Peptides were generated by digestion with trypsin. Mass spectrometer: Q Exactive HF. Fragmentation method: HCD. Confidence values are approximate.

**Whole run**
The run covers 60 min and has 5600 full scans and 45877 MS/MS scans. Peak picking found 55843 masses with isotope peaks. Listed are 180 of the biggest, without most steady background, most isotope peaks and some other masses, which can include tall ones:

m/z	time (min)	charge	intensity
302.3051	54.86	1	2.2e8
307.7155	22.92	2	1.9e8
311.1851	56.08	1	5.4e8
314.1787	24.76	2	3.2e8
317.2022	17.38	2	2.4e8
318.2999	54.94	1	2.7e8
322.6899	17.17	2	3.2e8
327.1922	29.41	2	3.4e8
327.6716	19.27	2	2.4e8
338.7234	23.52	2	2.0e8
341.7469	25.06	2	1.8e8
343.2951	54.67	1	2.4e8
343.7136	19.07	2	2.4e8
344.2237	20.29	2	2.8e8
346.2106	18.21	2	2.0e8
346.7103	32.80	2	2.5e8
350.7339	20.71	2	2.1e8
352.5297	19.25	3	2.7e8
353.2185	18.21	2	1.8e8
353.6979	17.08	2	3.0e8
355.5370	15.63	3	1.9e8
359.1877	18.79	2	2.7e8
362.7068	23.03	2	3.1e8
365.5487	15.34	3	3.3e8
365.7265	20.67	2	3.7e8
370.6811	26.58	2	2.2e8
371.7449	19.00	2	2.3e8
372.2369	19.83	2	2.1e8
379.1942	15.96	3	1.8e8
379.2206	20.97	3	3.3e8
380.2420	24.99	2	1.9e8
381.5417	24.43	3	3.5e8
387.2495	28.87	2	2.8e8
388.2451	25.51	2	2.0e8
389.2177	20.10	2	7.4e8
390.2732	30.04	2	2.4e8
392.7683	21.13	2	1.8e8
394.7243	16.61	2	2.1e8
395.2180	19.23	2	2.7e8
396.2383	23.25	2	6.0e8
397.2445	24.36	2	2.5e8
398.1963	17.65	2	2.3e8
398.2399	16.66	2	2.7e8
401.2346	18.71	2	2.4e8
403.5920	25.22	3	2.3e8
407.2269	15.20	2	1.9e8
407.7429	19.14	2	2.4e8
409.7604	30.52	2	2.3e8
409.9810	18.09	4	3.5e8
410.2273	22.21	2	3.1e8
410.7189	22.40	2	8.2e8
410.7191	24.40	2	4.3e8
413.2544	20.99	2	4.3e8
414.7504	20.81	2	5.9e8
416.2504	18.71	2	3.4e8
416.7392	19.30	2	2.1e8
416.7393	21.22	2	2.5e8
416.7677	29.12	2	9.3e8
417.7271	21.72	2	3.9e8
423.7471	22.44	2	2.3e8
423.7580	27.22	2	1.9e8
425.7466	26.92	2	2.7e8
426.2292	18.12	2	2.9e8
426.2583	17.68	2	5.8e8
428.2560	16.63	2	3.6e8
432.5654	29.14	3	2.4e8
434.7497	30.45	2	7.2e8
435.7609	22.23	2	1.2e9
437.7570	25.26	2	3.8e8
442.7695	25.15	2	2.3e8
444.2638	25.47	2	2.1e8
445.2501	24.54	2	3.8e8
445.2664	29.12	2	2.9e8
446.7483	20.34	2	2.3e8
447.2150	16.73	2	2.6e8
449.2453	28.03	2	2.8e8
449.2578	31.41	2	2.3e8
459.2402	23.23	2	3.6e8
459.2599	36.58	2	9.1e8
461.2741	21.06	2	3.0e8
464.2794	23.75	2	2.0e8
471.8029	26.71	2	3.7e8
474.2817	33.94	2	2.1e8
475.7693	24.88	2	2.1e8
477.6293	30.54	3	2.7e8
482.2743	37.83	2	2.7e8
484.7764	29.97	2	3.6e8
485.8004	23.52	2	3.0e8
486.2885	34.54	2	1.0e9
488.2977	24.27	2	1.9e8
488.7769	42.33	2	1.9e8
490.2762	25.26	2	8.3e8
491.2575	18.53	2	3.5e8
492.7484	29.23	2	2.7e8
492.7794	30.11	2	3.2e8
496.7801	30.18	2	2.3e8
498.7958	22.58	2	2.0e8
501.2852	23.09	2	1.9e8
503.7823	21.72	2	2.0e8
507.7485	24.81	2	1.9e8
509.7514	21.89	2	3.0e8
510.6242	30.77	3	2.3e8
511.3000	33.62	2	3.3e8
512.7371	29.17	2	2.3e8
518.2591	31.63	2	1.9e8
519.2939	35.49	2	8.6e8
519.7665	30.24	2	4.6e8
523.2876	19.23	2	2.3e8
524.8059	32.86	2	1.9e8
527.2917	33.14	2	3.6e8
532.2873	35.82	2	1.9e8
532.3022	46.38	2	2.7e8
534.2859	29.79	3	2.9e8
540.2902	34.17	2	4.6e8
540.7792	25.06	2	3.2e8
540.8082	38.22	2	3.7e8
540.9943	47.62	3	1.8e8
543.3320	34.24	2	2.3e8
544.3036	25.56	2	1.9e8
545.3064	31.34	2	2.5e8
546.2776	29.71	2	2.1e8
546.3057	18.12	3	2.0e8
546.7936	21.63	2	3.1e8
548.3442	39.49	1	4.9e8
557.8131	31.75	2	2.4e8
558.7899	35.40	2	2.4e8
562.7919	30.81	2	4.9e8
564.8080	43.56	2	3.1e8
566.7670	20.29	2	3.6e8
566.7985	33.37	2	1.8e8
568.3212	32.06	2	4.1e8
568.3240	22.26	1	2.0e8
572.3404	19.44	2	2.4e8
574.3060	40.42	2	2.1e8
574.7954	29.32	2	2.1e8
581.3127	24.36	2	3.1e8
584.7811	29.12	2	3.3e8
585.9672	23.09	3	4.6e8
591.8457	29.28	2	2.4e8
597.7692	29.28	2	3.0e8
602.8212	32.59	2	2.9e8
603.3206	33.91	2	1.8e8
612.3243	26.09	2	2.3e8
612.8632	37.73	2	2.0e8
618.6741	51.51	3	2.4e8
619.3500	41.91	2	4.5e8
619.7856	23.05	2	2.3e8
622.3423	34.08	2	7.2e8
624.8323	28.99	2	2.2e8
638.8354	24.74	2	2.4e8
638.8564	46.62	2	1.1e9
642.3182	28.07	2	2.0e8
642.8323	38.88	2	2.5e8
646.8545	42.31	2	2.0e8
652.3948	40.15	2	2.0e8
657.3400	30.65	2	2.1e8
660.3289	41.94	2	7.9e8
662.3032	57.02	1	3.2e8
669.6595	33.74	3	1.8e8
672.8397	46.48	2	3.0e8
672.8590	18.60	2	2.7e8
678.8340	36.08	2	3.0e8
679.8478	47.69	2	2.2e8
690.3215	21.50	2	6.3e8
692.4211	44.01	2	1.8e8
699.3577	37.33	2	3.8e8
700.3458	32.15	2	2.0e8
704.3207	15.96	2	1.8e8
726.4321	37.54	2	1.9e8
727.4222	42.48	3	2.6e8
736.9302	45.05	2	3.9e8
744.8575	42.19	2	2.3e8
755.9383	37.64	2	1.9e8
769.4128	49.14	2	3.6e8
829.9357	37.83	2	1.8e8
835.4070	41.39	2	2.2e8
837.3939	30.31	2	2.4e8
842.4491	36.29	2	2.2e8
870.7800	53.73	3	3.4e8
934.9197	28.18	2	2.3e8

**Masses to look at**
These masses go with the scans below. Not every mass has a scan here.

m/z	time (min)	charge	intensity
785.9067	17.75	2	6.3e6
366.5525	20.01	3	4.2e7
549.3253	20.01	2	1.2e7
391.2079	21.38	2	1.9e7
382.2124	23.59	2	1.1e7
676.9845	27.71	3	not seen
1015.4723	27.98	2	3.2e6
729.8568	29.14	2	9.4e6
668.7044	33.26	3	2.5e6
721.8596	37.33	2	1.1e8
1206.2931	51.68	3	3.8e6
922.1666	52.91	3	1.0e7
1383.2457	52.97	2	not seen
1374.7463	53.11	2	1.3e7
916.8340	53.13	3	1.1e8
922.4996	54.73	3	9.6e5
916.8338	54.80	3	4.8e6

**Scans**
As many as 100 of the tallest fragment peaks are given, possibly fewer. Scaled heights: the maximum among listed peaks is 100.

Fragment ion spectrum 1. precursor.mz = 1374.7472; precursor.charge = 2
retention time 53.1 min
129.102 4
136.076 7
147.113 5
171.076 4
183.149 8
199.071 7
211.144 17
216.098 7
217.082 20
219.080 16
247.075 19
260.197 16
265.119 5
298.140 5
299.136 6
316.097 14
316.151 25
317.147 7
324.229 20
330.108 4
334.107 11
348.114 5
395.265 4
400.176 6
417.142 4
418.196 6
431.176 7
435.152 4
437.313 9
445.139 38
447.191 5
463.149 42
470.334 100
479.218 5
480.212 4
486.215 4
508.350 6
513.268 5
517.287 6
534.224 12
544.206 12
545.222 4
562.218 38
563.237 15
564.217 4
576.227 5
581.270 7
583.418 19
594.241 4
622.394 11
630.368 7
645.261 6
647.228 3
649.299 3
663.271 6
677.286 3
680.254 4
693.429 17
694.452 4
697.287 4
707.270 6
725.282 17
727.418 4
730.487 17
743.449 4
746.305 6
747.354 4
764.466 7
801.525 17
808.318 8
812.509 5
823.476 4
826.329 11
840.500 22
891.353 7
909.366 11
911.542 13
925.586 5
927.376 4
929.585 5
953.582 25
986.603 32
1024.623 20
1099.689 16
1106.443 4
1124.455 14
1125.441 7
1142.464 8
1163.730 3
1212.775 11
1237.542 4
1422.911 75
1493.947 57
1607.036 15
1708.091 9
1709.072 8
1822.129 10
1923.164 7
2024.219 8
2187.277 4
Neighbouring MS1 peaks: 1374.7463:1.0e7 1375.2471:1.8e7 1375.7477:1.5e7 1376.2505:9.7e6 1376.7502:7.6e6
Assigned peaks:
- 147.113: y1+ +K
- 260.197: y2+ +L
- 470.334: y4+ +PL
- 583.418: y5+ +L
- 730.487: y6+ +F
- 801.525: y7+ +A
- 929.585: y8+ +Q
- 986.603: y9+ +G
- 1099.689: y10+ +L
- 1212.775: y11+ +L
- 1422.911: y13+ +PL
- 1493.947: y14+ +A
- 1607.036: y15+ +I
- 1708.091: y16+ +T
- 1822.129: y17+ +N
- 1923.164: y18+ +T
- 2024.219: y19+ +T
- 2187.277: y20+ +Y
- 247.075: b2+ +DM
- 334.107: b3+ +S
- 463.149: b4+ +E
- 562.218: b5+ +V
- 725.282: b6+ +Y
- 826.329: b7+ +T
- 927.376: b8+ +T
- 1142.464: b10+ +NT
- 129.102: y1-H2O+
- 953.582: y18-NH3++
- 316.097: b3-H2O+
- 445.139: b4-H2O+
- 544.206: b5-H2O+
- 707.270: b6-H2O+
- 808.318: b7-H2O+
- 909.366: b8-H2O+
- 1124.455: b10-H2O+
- 1125.441: b10-NH3+
- 1237.542: b11-H2O+
- 219.080: a2+
- 435.152: a4+
- 534.224: a5+
- 697.287: a6+
- 183.149: int PL-CO
- 199.071: int SE-H2O
- 211.144: int PL
- 216.098: int TN
- 217.082: int SE
- 265.119: int YT
- 298.140: int SEV-H2O
- 299.136: int TTN-H2O
- 316.151: int SEV
- 317.147: int TTN
- 324.229: int PLL
- 395.265: int IAPL
- 418.196: int TTNT
- 437.313: int PLLL
- 447.191: int MSEV
- 480.212: int YTTN
- 622.394: int PLLLGQ
- 136.076: Imm-Y
Putative peptide: DMSEVYTTNTIAPLLLGQAFLPLLK
Chance of being right: 99%

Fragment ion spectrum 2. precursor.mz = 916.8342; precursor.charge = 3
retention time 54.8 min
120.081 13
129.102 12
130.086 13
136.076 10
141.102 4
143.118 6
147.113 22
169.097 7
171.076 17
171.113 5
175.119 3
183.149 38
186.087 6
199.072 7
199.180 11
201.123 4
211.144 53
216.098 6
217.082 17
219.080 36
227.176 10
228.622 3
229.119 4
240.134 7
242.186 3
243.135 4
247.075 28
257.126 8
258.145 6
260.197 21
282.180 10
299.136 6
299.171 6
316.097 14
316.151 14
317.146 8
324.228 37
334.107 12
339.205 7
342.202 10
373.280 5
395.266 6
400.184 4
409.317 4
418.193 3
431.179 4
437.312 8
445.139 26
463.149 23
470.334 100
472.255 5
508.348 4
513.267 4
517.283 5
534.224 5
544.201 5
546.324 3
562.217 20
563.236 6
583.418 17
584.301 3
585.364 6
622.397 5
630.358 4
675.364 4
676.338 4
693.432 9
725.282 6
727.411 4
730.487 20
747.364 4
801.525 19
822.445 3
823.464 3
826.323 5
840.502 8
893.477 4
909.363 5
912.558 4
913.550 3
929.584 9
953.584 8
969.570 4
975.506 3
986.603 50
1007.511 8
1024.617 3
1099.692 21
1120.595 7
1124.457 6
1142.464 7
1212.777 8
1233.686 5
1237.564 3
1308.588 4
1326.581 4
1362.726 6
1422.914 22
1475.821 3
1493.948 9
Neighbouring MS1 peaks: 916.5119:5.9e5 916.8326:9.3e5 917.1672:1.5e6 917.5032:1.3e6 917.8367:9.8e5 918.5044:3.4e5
Same neutral mass as scan 1, at another charge, but 2 min later. Shared peaks include scan 1's y6+, y7+, y8+, y9+, y10+, y11+, y13+ and y14+.
Assigned peaks:
- 147.113: y1+ +K
- 260.197: y2+ +L
- 373.280: y3+ +L
- 470.334: y4+ +P
- 583.418: y5+ +L
- 730.487: y6+ +F
- 801.525: y7+ +A
- 929.584: y8+ +Q
- 986.603: y9+ +G
- 1099.692: y10+ +L
- 1212.777: y11+ +L
- 1422.914: y13+ +PL
- 1493.948: y14+ +A
- 247.075: b2+ +DM
- 334.107: b3+ +S
- 463.149: b4+ +E
- 562.217: b5+ +V
- 725.282: b6+ +Y
- 826.323: b7+ +T
- 1142.464: b10+ +TNT
- 1326.581: b12+ +IA
- 129.102: y1-H2O+
- 130.086: y1-NH3+
- 242.186: y2-H2O+
- 912.558: y8-NH3+
- 969.570: y9-NH3+
- 953.584: y18-NH3++
- 316.097: b3-H2O+
- 445.139: b4-H2O+
- 544.201: b5-H2O+
- 909.363: b8-H2O+
- 1124.457: b10-H2O+
- 1308.588: b12-H2O+
- 219.080: a2+
- 534.224: a5+
- 141.102: int AP-CO
- 143.118: int LG-CO
- 169.097: int AP
- 171.113: int LG
- 183.149: int PL-CO
- 186.087: int GQ
- 199.072: int SE-H2O
- 199.180: int LL-CO
- 201.123: int EV-CO
- 211.144: int PL
- 216.098: int TN
- 217.082: int SE
- 227.176: int LL
- 229.119: int EV
- 257.126: int GQA
- 282.180: int IAP
- 299.136: int TTN-H2O
- 299.171: int LGQ
- 316.151: int SEV
- 317.146: int TTN
- 324.228: int PLL
- 395.266: int IAPL
- 418.193: int TTNT
- 437.312: int PLLL
- 120.081: Imm-F
- 136.076: Imm-Y
Putative peptide: DMSEVYTTNTIAPLLLGQAFLPLLK
Chance of being right: 98%

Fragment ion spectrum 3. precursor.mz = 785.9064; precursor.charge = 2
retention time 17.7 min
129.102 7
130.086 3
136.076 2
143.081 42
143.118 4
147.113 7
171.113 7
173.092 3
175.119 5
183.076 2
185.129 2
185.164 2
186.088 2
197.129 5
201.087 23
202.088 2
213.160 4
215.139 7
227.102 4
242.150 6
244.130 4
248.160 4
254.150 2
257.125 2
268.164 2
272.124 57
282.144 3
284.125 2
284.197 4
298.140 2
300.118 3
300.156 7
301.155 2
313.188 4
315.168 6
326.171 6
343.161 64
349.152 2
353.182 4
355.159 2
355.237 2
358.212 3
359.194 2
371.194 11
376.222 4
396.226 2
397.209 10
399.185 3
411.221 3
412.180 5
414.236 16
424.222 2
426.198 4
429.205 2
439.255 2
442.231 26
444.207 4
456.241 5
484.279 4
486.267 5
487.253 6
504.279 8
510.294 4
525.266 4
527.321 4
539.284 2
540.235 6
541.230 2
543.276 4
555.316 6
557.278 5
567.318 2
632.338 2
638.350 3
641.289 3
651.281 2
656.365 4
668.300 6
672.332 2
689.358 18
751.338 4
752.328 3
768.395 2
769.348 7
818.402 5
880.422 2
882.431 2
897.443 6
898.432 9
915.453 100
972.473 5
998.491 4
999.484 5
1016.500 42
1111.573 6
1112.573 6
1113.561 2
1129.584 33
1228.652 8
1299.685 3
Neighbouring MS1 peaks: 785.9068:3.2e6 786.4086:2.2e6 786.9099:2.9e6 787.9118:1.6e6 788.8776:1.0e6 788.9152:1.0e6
Assigned peaks:
- 147.113: y1+ +K
- 248.160: y2+ +T
- 376.222: y3+ +Q
- 504.279: y4+ +Q
- 632.338: y5+ +Q
- 689.358: y6+ +G
- 818.402: y7+ +E
- 915.453: y8+ +P
- 1016.500: y9+ +T
- 1129.584: y10+ +L
- 1228.652: y11+ +V
- 1299.685: y12+ +A
- 143.081: b2+ +AA
- 272.124: b3+ +E
- 343.161: b4+ +A
- 442.231: b5+ +V
- 555.316: b6+ +L
- 656.365: b7+ +T
- 129.102: y1-H2O+
- 130.086: y1-NH3+
- 358.212: y3-H2O+
- 359.194: y3-NH3+
- 486.267: y4-H2O+
- 487.253: y4-NH3+
- 672.332: y6-NH3+
- 897.443: y8-H2O+
- 898.432: y8-NH3+
- 998.491: y9-H2O+
- 1111.573: y10-H2O+
- 424.222: b5-H2O+
- 638.350: b7-H2O+
- 244.130: a3+
- 315.168: a4+
- 414.236: a5+
- 527.321: a6+
- 143.118: int AV-CO
- 171.113: int AV
- 173.092: int AE-CO
- 183.076: int AE-H2O
- 185.164: int VL-CO
- 186.088: int GQ
- 197.129: int LT-H2O
- 201.087: int AE
- 213.160: int VL
- 215.139: int LT
- 227.102: int PE
- 257.125: int QQ
- 282.144: int EAV-H2O
- 284.125: int PEG
- 284.197: int AVL
- 300.156: int EAV
- 371.194: int AEAV
- 412.180: int PEGQ
- 668.300: int PEGQQQ
- 1112.573: y10-H2O+ iso1
Putative peptide: AAEAVLTPEGQQQTK
Chance of being right: 99%

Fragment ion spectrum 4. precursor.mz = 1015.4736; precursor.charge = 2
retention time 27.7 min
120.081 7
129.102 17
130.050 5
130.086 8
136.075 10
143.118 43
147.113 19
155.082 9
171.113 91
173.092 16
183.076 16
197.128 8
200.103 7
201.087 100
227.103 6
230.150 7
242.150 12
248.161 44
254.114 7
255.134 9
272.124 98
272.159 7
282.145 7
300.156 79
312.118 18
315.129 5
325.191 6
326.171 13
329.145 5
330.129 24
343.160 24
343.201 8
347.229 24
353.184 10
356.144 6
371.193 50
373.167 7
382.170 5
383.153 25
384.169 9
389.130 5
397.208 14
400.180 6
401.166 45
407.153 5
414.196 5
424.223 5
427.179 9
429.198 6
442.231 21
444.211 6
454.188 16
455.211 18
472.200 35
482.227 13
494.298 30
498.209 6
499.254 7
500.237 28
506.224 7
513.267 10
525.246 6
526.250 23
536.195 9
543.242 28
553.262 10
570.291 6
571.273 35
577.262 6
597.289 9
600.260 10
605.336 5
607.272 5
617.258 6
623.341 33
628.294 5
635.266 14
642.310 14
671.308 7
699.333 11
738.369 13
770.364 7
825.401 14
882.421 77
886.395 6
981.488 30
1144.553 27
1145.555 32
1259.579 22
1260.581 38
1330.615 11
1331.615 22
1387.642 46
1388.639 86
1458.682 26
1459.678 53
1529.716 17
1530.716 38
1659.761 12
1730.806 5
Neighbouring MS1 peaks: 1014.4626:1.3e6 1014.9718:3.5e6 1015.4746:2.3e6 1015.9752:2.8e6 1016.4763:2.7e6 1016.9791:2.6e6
Assigned peaks:
- 147.113: y1+ +K
- 248.161: y2+ +T
- 347.229: y3+ +V
- 494.298: y4+ +F
- 623.341: y5+ +E
- 738.369: y6+ +D
- 825.401: y7+ +S
- 882.421: y8+ +G
- 981.488: y9+ +V
- 1144.553: y10+ +Y
- 1259.579: y11+ +D
- 1330.615: y12+ +A
- 1387.642: y13+ +G
- 1458.682: y14+ +A
- 1529.716: y15+ +A
- 171.113: b2+ +VA
- 300.156: b3+ +E
- 371.193: b4+ +A
- 500.237: b5+ +E
- 571.273: b6+ +A
- 642.310: b7+ +A
- 699.333: b8+ +G
- 770.364: b9+ +A
- 129.102: y1-H2O+
- 130.086: y1-NH3+
- 230.150: y2-H2O+
- 605.336: y5-H2O+
- 282.145: b3-H2O+
- 353.184: b4-H2O+
- 482.227: b5-H2O+
- 553.262: b6-H2O+
- 143.118: a2+
- 272.159: a3+
- 343.201: a4+
- 173.092: int AE-CO
- 183.076: int AE-H2O
- 200.103: int AAG
- 201.087: int AE
- 254.114: int AEA-H2O
- 272.124: int AEA
- 312.118: int EAE-H2O
- 315.129: int AGAD
- 329.145: int EAAG
- 330.129: int EAE
- 343.160: int AEAA
- 389.130: int GSDE
- 401.166: int AEAE
- 120.081: Imm-F
- 136.075: Imm-Y
- 1145.555: y10+ iso1
- 1260.581: y11+ iso1
- 1331.615: y12+ iso1
- 1388.639: y13+ iso1
- 1459.678: y14+ iso1
- 1530.716: y15+ iso1
Putative peptide: VAEAEAAGADYVGSDEFVTK with an M+1 precursor
Chance of being right: 99%

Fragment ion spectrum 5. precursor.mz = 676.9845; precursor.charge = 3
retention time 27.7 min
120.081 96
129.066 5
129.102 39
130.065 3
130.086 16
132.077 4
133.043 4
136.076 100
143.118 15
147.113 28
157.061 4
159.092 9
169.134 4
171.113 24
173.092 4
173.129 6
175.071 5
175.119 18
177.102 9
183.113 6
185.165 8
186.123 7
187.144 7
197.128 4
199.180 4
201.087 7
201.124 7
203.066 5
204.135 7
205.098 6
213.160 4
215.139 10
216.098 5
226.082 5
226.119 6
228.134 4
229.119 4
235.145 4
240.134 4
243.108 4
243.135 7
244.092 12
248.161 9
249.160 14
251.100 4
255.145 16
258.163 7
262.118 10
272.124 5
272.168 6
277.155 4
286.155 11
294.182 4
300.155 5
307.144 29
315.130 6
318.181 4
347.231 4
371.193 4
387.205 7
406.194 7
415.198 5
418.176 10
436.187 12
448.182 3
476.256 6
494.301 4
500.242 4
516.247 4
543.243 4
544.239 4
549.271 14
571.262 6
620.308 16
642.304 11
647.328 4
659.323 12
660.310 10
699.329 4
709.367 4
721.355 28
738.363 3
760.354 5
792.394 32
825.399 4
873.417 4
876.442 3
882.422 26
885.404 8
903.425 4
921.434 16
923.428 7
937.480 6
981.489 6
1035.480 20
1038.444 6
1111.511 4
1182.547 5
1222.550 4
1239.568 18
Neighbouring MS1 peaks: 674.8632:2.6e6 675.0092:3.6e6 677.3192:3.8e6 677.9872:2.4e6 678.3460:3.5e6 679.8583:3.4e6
Assigned peaks:
- 147.113: y1+ +K
- 248.161: y2+ +T
- 347.231: y3+ +V
- 494.301: y4+ +F
- 738.363: y6+ +DE
- 825.399: y7+ +S
- 882.422: y8+ +G
- 981.489: y9+ +V
- 171.113: b2+ +VA
- 300.155: b3+ +E
- 371.193: b4+ +A
- 500.242: b5+ +E
- 571.262: b6+ +A
- 642.304: b7+ +A
- 699.329: b8+ +G
- 885.404: b10+ +AD
- 129.102: y1-H2O+
- 130.086: y1-NH3+
- 143.118: a2+
- 244.092: int GAD
- 272.124: int AEA
- 315.130: int AGAD
- 120.081: Imm-F
- 136.076: Imm-Y
Putative peptide: VAEAEAAGADYVGSDEFVTK
Chance of being right: 99%
Likely co-fragmented peptide: IGFNEATALEC(cam)K/2 at m/z 676.83, with y2+ 307.144, b3+ 318.181, y3+ 436.187, y4+ 549.271, y5+ 620.308, y6+ 721.355, y7+ 792.394, y8+ 921.434, y9+ 1035.480, y10+ 1182.547, y11+ 1239.568

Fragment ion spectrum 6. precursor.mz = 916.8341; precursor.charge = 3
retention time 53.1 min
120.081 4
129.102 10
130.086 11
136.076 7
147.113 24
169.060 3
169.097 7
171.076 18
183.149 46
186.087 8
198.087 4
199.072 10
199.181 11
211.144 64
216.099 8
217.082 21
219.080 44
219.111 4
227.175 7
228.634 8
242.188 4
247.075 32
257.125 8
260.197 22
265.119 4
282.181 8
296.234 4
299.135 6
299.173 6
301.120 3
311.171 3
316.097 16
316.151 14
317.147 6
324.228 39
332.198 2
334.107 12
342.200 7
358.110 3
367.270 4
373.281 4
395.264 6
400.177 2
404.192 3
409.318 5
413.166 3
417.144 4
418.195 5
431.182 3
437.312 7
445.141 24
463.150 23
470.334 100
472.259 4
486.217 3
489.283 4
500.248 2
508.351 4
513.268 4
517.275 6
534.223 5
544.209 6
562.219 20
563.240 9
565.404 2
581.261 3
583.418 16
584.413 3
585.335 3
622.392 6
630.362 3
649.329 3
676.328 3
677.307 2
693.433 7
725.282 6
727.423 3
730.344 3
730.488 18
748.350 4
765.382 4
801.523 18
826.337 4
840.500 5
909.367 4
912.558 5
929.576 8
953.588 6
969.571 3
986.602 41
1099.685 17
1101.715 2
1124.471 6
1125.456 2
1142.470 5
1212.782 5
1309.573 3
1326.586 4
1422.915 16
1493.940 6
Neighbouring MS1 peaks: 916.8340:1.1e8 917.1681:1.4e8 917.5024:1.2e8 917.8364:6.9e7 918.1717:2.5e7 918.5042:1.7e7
The same precursor as scan 2, but 2 min earlier. Shared peaks include scan 2's y6+, y7+, y8+, y9+, y10+, y11+, y13+ and y14+.
Assigned peaks:
- 147.113: y1+ +K
- 260.197: y2+ +L
- 373.281: y3+ +L
- 470.334: y4+ +P
- 583.418: y5+ +L
- 730.488: y6+ +F
- 801.523: y7+ +A
- 929.576: y8+ +Q
- 986.602: y9+ +G
- 1099.685: y10+ +L
- 1212.782: y11+ +L
- 1422.915: y13+ +PL
- 1493.940: y14+ +A
- 247.075: b2+ +DM
- 334.107: b3+ +S
- 463.150: b4+ +E
- 562.219: b5+ +V
- 725.282: b6+ +Y
- 826.337: b7+ +T
- 1142.470: b10+ +TNT
- 1326.586: b12+ +IA
- 129.102: y1-H2O+
- 130.086: y1-NH3+
- 242.188: y2-H2O+
- 912.558: y8-NH3+
- 969.571: y9-NH3+
- 316.097: b3-H2O+
- 445.141: b4-H2O+
- 544.209: b5-H2O+
- 909.367: b8-H2O+
- 1309.573: b12-NH3+
- 219.080: a2+
- 534.223: a5+
- 169.097: int AP
- 183.149: int PL-CO
- 186.087: int GQ
- 198.087: int TN-H2O
- 199.072: int SE-H2O
- 199.181: int LL-CO
- 211.144: int PL
- 216.099: int TN
- 217.082: int SE
- 219.111: int AF
- 227.175: int LL
- 257.125: int GQA
- 265.119: int YT
- 282.181: int IAP
- 299.135: int TTN-H2O
- 299.173: int LGQ
- 316.151: int SEV
- 317.147: int TTN
- 324.228: int PLL
- 332.198: int AFL
- 395.264: int IAPL
- 404.192: int GQAF
- 418.195: int TTNT
- 437.312: int PLLL
- 622.392: int PLLLGQ
- 120.081: Imm-F
- 136.076: Imm-Y
Putative peptide: DMSEVYTTNTIAPLLLGQAFLPLLK
Chance of being right: 98%

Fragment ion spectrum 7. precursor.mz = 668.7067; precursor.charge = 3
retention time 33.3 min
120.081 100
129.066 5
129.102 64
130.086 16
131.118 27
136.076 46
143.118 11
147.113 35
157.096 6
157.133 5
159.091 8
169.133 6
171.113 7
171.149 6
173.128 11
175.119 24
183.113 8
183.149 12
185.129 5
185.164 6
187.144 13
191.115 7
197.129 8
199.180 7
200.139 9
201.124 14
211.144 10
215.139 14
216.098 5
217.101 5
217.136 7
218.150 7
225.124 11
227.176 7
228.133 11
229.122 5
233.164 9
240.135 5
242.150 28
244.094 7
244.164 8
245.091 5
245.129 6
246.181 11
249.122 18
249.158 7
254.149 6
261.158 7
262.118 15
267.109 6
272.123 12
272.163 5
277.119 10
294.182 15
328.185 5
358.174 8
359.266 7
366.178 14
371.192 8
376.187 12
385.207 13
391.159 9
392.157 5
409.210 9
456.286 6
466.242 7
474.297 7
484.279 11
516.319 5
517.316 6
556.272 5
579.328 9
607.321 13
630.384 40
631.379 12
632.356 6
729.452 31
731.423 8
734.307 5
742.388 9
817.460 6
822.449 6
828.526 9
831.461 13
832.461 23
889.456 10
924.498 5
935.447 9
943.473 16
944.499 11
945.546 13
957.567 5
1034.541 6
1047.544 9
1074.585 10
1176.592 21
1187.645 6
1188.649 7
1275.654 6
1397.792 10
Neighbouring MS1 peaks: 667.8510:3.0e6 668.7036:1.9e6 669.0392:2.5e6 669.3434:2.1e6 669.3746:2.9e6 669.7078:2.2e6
Assigned peaks:
- 147.113: y1+ +K
- 246.181: y2+ +V
- 359.266: y3+ +L
- 474.297: y4+ +D
- 630.384: y6+ +GV
- 729.452: y7+ +V
- 828.526: y8+ +V
- 957.567: y9+ +E
- 1187.645: y11+ +TE
- 1397.792: y13+ +PI
- 242.150: b2+ +LQ
- 607.321: b5+ +VEH
- 817.460: b7+ +PI
- 1047.544: b9+ +TE
- 1176.592: b10+ +E
- 1275.654: b11+ +V
- 129.102: y1-H2O+
- 130.086: y1-NH3+
- 456.286: y4-H2O+
- 225.124: b2-NH3+
- 579.328: a5+
- 272.123: int GVD
- 328.185: int EVV
- 366.178: int VEH
- 371.192: int VGVD
- 385.207: int EVVG
- 1188.649: y11+ iso1
Putative peptide: LQVEHPITEEVVGVDLVK
Chance of being right: 99%

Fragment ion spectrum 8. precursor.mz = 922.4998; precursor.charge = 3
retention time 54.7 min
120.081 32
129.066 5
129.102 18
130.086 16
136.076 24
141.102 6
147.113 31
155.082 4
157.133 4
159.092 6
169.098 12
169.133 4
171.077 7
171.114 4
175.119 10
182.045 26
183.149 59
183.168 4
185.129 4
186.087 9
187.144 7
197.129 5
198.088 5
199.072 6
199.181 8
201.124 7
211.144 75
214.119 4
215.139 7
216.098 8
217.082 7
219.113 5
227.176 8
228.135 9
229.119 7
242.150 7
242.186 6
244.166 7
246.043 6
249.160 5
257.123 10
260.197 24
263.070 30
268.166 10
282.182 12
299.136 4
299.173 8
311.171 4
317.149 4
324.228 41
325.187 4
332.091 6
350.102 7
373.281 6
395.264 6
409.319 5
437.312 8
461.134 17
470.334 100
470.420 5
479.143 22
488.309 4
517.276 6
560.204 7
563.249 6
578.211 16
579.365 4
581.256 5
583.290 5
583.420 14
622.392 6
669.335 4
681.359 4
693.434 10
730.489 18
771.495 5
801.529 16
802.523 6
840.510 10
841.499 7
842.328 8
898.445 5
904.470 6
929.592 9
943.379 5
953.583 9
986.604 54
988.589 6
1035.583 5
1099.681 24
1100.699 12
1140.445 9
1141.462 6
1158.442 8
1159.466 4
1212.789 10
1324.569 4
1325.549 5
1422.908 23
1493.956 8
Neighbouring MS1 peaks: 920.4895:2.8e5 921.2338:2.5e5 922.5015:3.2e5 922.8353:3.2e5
Assigned peaks:
- 147.113: y1+ +K
- 260.197: y2+ +L
- 373.281: y3+ +L
- 187.144: y3++
- 470.334: y4+ +P
- 583.420: y5+ +L
- 730.489: y6+ +F
- 801.529: y7+ +A
- 929.592: y8+ +Q
- 986.604: y9+ +G
- 1099.681: y10+ +L
- 1212.789: y11+ +L
- 1422.908: y13+ +PL
- 1493.956: y14+ +A
- 263.070: b2+ +DM(ox)
- 350.102: b3+ +S
- 479.143: b4+ +E
- 578.211: b5+ +V
- 842.328: b7+ +YT
- 943.379: b8+ +T
- 1158.442: b10+ +NT
- 129.102: y1-H2O+
- 130.086: y1-NH3+
- 242.186: y2-H2O+
- 953.583: y18-NH3++
- 199.072: b2-CH4SO+
- 332.091: b3-H2O+
- 461.134: b4-H2O+
- 560.204: b5-H2O+
- 1140.445: b10-H2O+
- 1324.569: b12-H2O+
- 1325.549: b12-NH3+
- 141.102: int AP-CO
- 157.133: int IA-CO
- 169.098: int AP
- 171.114: int LG
- 183.149: int PL-CO
- 185.129: int IA
- 186.087: int GQ
- 197.129: int TI-H2O
- 198.088: int TN-H2O
- 199.181: int LL-CO
- 201.124: int EV-CO
- 211.144: int PL
- 215.139: int TI
- 216.098: int TN
- 217.082: int SE
- 219.113: int AF
- 227.176: int LL
- 229.119: int EV
- 257.123: int GQA
- 282.182: int IAP
- 299.136: int TTN-H2O
- 299.173: int LGQ
- 317.149: int TTN
- 324.228: int PLL
- 395.264: int IAPL
- 437.312: int PLLL
- 622.392: int PLLLGQ
- 120.081: Imm-F
- 136.076: Imm-Y
Putative peptide: DM(ox)SEVYTTNTIAPLLLGQAFLPLLK with an M+1 precursor
Chance of being right: 99%

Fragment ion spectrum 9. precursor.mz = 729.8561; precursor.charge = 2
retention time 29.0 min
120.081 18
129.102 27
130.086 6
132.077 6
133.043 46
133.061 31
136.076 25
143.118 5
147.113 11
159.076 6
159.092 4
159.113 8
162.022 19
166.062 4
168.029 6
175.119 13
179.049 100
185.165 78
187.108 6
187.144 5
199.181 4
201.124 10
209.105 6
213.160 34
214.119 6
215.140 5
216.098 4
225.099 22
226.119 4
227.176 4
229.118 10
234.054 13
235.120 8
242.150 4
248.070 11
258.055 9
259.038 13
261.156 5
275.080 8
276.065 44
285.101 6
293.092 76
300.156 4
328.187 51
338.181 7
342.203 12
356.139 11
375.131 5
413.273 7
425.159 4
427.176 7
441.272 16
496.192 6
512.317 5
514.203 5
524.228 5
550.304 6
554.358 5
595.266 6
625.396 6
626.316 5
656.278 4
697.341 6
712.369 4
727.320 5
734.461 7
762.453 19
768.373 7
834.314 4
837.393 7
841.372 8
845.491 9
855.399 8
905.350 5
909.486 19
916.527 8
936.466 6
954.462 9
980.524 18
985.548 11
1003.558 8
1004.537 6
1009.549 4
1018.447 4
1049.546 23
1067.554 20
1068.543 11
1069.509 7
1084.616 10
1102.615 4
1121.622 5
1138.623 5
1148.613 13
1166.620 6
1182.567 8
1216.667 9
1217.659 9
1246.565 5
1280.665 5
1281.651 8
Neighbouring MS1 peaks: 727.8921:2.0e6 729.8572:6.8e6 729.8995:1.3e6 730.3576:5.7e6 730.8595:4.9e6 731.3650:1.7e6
Assigned peaks:
- 179.049: y1+ +C(cam)
- 293.092: y2+ +N
- 834.314: y7+
- 905.350: y8+ +A
- 1018.447: y9+ +I
- 1246.565: y11+ +DL
- 213.160: b2+ +VL
- 328.187: b3+ +D
- 441.272: b4+ +L
- 554.358: b5+ +I
- 625.396: b6+ +A
- 762.453: b7+ +H
- 909.486: b8+ +M(ox)
- 980.524: b9+ +A
- 1067.554: b10+ +S
- 1166.620: b11+ +V
- 1280.665: b12+ +N
- 275.080: y2-H2O+
- 276.065: y2-NH3+
- 375.131: y3-NH3+
- 845.491: b8-CH4SO+
- 916.527: b9-CH4SO+
- 1003.558: b10-CH4SO+
- 1049.546: b10-H2O+
- 1148.613: b11-H2O+
- 1216.667: b12-CH4SO+
- 185.165: a2+
- 413.273: a4+
- 734.461: a7+
- 1138.623: a11+
- 159.076: int AS
- 159.113: int SV-CO
- 187.108: int SV
- 199.181: int LI-CO
- 201.124: int LD-CO
- 209.105: int AH
- 214.119: int VN
- 227.176: int LI
- 229.118: int LD
- 285.101: int HM(ox)
- 342.203: int LDL
- 356.139: int AHM(ox)
- 427.176: int AHM(ox)A
- 133.043: Imm-C(cam)
Putative peptide: VLDLIAHM(ox)ASVNC(cam)
Chance of being right: 99%

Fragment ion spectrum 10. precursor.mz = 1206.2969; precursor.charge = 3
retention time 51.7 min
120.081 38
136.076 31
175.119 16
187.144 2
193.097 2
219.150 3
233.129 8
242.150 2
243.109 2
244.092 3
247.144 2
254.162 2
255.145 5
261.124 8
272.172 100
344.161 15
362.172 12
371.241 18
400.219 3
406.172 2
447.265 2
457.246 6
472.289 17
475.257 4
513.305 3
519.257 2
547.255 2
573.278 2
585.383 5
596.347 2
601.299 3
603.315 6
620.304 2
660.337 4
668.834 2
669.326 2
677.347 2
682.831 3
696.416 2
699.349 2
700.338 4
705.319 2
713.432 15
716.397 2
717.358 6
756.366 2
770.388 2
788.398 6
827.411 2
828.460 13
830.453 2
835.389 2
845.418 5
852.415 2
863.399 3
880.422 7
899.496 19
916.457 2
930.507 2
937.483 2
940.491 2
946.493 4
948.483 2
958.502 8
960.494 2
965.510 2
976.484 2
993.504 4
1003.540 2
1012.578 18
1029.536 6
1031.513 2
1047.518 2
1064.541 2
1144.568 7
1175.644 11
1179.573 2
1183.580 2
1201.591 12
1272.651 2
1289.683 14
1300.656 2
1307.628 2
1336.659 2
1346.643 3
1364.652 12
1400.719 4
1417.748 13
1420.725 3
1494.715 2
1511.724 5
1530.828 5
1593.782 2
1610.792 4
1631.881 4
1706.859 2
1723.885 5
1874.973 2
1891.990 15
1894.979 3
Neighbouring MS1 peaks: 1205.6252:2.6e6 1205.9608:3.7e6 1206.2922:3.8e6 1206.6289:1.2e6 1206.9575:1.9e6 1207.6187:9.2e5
Assigned peaks: none made
Putative peptide: no confident match

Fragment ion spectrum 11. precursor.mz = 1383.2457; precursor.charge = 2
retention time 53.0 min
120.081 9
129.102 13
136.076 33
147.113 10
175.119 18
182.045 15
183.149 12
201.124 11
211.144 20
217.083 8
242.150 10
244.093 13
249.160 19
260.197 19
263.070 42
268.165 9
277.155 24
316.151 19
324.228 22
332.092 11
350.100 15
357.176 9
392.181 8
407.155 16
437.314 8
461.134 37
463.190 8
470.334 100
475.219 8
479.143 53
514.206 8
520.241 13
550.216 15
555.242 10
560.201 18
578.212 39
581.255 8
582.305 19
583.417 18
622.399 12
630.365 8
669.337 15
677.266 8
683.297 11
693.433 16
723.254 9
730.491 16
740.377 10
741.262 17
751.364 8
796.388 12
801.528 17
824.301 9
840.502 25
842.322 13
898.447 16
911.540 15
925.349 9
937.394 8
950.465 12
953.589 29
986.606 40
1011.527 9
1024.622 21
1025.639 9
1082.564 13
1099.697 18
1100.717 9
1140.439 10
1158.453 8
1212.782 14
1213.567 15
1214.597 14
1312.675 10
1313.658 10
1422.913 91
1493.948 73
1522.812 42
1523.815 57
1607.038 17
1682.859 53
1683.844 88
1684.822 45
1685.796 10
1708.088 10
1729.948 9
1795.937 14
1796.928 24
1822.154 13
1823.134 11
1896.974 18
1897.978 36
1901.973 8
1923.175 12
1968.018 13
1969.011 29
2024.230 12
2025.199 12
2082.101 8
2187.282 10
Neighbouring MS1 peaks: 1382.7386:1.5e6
Assigned peaks:
- 147.113: y1+ +K
- 260.197: y2+ +L
- 470.334: y4+ +PL
- 583.417: y5+ +L
- 730.491: y6+ +F
- 801.528: y7+ +A
- 986.606: y9+ +GQ
- 1099.697: y10+ +L
- 1212.782: y11+ +L
- 1422.913: y13+ +PL
- 1493.948: y14+ +A
- 1607.038: y15+ +I
- 1708.088: y16+ +T
- 1822.154: y17+ +N
- 1923.175: y18+ +T
- 2024.230: y19+ +T
- 2187.282: y20+ +Y
- 263.070: b2+ +DM(ox)
- 350.100: b3+ +S
- 479.143: b4+ +E
- 578.212: b5+ +V
- 741.262: b6+ +Y
- 842.322: b7+ +T
- 1158.453: b10+ +TNT
- 129.102: y1-H2O+
- 953.589: y18-NH3++
- 332.092: b3-H2O+
- 461.134: b4-H2O+
- 560.201: b5-H2O+
- 723.254: b6-H2O+
- 824.301: b7-H2O+
- 925.349: b8-H2O+
- 1140.439: b10-H2O+
- 550.216: a5+
- 183.149: int PL-CO
- 211.144: int PL
- 217.083: int SE
- 316.151: int SEV
- 324.228: int PLL
- 392.181: int EVY
- 437.314: int PLLL
- 463.190: int M(ox)SEV
- 120.081: Imm-F
- 136.076: Imm-Y
Putative peptide: DM(ox)SEVYTTNTIAPLLLGQAFLPLLK with an M+1 precursor
Chance of being right: 99%

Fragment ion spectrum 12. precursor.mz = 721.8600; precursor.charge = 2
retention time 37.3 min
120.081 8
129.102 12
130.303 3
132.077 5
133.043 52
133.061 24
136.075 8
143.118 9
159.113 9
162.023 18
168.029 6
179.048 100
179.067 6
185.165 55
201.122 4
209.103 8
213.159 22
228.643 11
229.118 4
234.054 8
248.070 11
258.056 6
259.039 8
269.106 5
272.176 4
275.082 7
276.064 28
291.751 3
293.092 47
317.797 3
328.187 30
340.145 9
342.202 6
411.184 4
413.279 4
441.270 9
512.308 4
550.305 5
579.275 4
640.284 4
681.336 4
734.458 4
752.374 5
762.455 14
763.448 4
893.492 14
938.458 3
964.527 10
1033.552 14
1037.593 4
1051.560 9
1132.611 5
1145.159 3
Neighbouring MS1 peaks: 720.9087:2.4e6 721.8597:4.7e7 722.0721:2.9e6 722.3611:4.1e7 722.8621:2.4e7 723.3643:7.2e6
Against scan 9, this peptide measures about 15.99 Da lighter. Shared peaks include scan 9's b2+, b3+, b4+, b7+, y1+ and y2+. Shifted by that mass: scan 9's b8+ to 893.492, b9+ to 964.527, b10+ to 1051.560.
Assigned peaks:
- 179.048: y1+ +C(cam)
- 293.092: y2+ +N
- 213.159: b2+ +VL
- 328.187: b3+ +D
- 441.270: b4+ +L
- 762.455: b7+ +IAH
- 893.492: b8+ +M
- 964.527: b9+ +A
- 1051.560: b10+ +S
- 275.082: y2-H2O+
- 276.064: y2-NH3+
- 1033.552: b10-H2O+
- 1132.611: b11-H2O+
- 185.165: a2+
- 413.279: a4+
- 734.458: a7+
- 201.122: int LD-CO
- 209.103: int AH
- 229.118: int LD
- 269.106: int HM
- 340.145: int AHM
- 342.202: int LDL
- 411.184: int AHMA
- 133.043: Imm-C(cam)
Putative peptide: VLDLIAHMASVNC(cam)
Chance of being right: 98%

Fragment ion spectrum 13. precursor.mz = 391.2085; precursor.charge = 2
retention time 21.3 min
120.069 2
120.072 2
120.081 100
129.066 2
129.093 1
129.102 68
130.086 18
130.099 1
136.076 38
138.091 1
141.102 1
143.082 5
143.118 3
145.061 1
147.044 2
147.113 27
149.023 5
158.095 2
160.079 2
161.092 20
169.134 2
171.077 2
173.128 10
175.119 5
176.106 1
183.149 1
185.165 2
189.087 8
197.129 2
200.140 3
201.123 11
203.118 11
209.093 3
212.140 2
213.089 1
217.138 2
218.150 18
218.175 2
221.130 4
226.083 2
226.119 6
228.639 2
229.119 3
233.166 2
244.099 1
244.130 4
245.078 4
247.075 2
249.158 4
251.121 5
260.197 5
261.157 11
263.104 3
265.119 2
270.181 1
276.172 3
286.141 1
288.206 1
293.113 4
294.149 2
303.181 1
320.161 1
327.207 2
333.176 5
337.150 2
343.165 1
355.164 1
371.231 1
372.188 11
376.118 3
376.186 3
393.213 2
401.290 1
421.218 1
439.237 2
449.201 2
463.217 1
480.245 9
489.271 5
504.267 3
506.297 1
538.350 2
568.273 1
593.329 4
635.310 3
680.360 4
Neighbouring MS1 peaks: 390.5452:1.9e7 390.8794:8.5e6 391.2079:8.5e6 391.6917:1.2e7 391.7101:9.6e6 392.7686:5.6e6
Assigned peaks:
- 147.113: y1+ +K
- 218.150: y2+ +A
- 333.176: y3+ +D
- 480.245: y4+ +F
- 593.329: y5+ +I
- 680.360: y6+ +S
- 189.087: b2+ +TS
- 129.102: y1-H2O+
- 130.086: y1-NH3+
- 200.140: y2-H2O+
- 201.123: y2-NH3+
- 463.217: y4-NH3+
- 171.077: b2-H2O+
- 161.092: a2+
- 263.104: int FD
- 376.186: int IFD
- 120.081: Imm-F
Putative peptide: TSIFDAK
Chance of being right: 99%

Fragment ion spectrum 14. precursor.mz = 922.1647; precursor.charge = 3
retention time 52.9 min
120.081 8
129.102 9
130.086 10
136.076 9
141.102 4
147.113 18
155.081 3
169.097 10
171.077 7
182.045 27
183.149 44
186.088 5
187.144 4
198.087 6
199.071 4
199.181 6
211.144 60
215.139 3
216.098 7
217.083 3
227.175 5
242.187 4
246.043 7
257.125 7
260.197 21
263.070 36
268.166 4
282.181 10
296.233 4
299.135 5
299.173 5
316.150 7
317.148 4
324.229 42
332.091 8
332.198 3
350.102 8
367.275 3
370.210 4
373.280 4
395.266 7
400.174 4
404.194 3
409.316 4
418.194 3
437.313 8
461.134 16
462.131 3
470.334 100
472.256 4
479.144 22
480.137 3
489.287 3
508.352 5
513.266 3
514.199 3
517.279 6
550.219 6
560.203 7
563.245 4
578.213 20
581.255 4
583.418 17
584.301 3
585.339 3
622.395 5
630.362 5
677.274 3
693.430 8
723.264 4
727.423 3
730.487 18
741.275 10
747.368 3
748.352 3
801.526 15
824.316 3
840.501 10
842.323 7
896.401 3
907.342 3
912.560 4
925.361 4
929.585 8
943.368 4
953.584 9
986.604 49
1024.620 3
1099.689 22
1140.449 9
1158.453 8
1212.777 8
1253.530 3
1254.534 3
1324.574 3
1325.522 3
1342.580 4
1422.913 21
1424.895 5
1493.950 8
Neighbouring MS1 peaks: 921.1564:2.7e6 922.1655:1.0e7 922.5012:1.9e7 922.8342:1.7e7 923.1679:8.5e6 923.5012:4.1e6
Compared with scan 2, the neutral mass is about 15.99 Da heavier. The peaks in common include scan 2's y6+, y7+, y8+, y9+, y10+, y11+, y13+ and y14+. Moved by the same mass: scan 2's b2+ to 263.070, b3+ to 350.102, b4+ to 479.144, b5+ to 578.213, b6+ to 741.275.
Assigned peaks:
- 147.113: y1+ +K
- 260.197: y2+ +L
- 373.280: y3+ +L
- 187.144: y3++
- 470.334: y4+ +P
- 583.418: y5+ +L
- 730.487: y6+ +F
- 801.526: y7+ +A
- 929.585: y8+ +Q
- 986.604: y9+ +G
- 1099.689: y10+ +L
- 1212.777: y11+ +L
- 1422.913: y13+ +PL
- 1493.950: y14+ +A
- 263.070: b2+ +DM(ox)
- 350.102: b3+ +S
- 479.144: b4+ +E
- 578.213: b5+ +V
- 741.275: b6+ +Y
- 842.323: b7+ +T
- 943.368: b8+ +T
- 1158.453: b10+ +NT
- 1342.580: b12+ +IA
- 129.102: y1-H2O+
- 130.086: y1-NH3+
- 242.187: y2-H2O+
- 912.560: y8-NH3+
- 199.071: b2-CH4SO+
- 332.091: b3-H2O+
- 461.134: b4-H2O+
- 560.203: b5-H2O+
- 677.274: b6-CH4SO+
- 723.264: b6-H2O+
- 824.316: b7-H2O+
- 925.361: b8-H2O+
- 1140.449: b10-H2O+
- 1253.530: b11-H2O+
- 1324.574: b12-H2O+
- 550.219: a5+
- 141.102: int AP-CO
- 169.097: int AP
- 183.149: int PL-CO
- 186.088: int GQ
- 198.087: int TN-H2O
- 199.181: int LL-CO
- 211.144: int PL
- 215.139: int TI
- 216.098: int TN
- 217.083: int SE
- 227.175: int LL
- 257.125: int GQA
- 282.181: int IAP
- 299.135: int TTN-H2O
- 299.173: int LGQ
- 316.150: int SEV
- 317.148: int TTN
- 324.229: int PLL
- 332.198: int AFL
- 370.210: int LGQA
- 395.266: int IAPL
- 404.194: int GQAF
- 418.194: int TTNT
- 437.313: int PLLL
- 622.395: int PLLLGQ
- 120.081: Imm-F
- 136.076: Imm-Y
- 1254.534: b11-H2O+ iso1
Putative peptide: DM(ox)SEVYTTNTIAPLLLGQAFLPLLK
Chance of being right: 99%

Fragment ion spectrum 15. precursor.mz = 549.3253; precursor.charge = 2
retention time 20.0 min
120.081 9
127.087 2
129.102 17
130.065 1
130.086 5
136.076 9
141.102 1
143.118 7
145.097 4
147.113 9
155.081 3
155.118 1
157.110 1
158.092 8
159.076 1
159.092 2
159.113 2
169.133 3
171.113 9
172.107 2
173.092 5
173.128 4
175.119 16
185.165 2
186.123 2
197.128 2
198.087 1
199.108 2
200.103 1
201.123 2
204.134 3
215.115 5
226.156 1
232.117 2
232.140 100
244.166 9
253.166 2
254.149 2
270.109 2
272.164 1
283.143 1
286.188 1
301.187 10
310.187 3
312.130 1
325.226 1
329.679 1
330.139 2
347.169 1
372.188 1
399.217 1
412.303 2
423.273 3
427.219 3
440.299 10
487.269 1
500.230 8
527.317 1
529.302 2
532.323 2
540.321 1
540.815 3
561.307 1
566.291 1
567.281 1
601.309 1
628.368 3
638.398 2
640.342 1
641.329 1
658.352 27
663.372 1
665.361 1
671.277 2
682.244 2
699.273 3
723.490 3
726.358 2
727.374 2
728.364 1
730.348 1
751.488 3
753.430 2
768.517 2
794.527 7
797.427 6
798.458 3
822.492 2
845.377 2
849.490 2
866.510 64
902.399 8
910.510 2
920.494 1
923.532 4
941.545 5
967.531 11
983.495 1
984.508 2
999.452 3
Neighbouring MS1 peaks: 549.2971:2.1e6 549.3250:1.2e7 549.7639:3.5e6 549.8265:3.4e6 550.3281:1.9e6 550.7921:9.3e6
Assigned peaks:
- 175.119: y1+ +R
- 232.140: y2+ +G
- 347.169: y3+ +D
- 658.352: y6+ +PTI
- 329.679: y6++
- 171.113: b2+ +IG
- 440.299: b4+ +IR
- 638.398: b6+ +PT
- 751.488: b7+ +I
- 866.510: b8+ +D
- 923.532: b9+ +G
- 157.110: y1-H2O+
- 158.092: y1-NH3+
- 215.115: y2-NH3+
- 330.139: y3-NH3+
- 640.342: y6-H2O+
- 641.329: y6-NH3+
- 797.427: y7-NH3+
- 399.217: y7-NH3++
- 910.510: y8-NH3+
- 967.531: y9-NH3+
- 423.273: b4-NH3+
- 849.490: b8-NH3+
- 143.118: a2+
- 412.303: a4+
- 723.490: a7+
- 540.321: precursor-H2O++
- 540.815: precursor-NH3++
- 199.108: int PT
- 427.219: int PTID
Putative peptide: IGIRPTIDGR
Chance of being right: 99%
Likely co-fragmented peptide: VPGDENWPGK/2 at m/z 549.76, with y1+ 147.113, b2+ 197.128, y2+ 204.134, b3+ 254.149, y3+ 301.187, y4+ 487.269, y5+ 601.309, y6+ 730.348, y7+ 845.377, y8+ 902.399, y9+ 999.452

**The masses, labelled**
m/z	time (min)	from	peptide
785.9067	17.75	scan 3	AAEAVLTPEGQQQTK
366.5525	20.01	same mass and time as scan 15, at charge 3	IGIRPTIDGR
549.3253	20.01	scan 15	IGIRPTIDGR
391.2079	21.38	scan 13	TSIFDAK
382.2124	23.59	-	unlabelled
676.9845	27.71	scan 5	VAEAEAAGADYVGSDEFVTK
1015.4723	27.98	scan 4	VAEAEAAGADYVGSDEFVTK with an M+1 precursor
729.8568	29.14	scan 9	VLDLIAHM(ox)ASVNC(cam)
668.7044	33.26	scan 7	LQVEHPITEEVVGVDLVK
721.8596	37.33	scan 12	VLDLIAHMASVNC(cam)
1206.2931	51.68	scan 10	unlabelled
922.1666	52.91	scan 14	DM(ox)SEVYTTNTIAPLLLGQAFLPLLK
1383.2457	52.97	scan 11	DM(ox)SEVYTTNTIAPLLLGQAFLPLLK with an M+1 precursor
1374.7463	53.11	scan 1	DMSEVYTTNTIAPLLLGQAFLPLLK
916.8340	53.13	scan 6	DMSEVYTTNTIAPLLLGQAFLPLLK
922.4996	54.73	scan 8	DM(ox)SEVYTTNTIAPLLLGQAFLPLLK with an M+1 precursor
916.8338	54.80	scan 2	DMSEVYTTNTIAPLLLGQAFLPLLK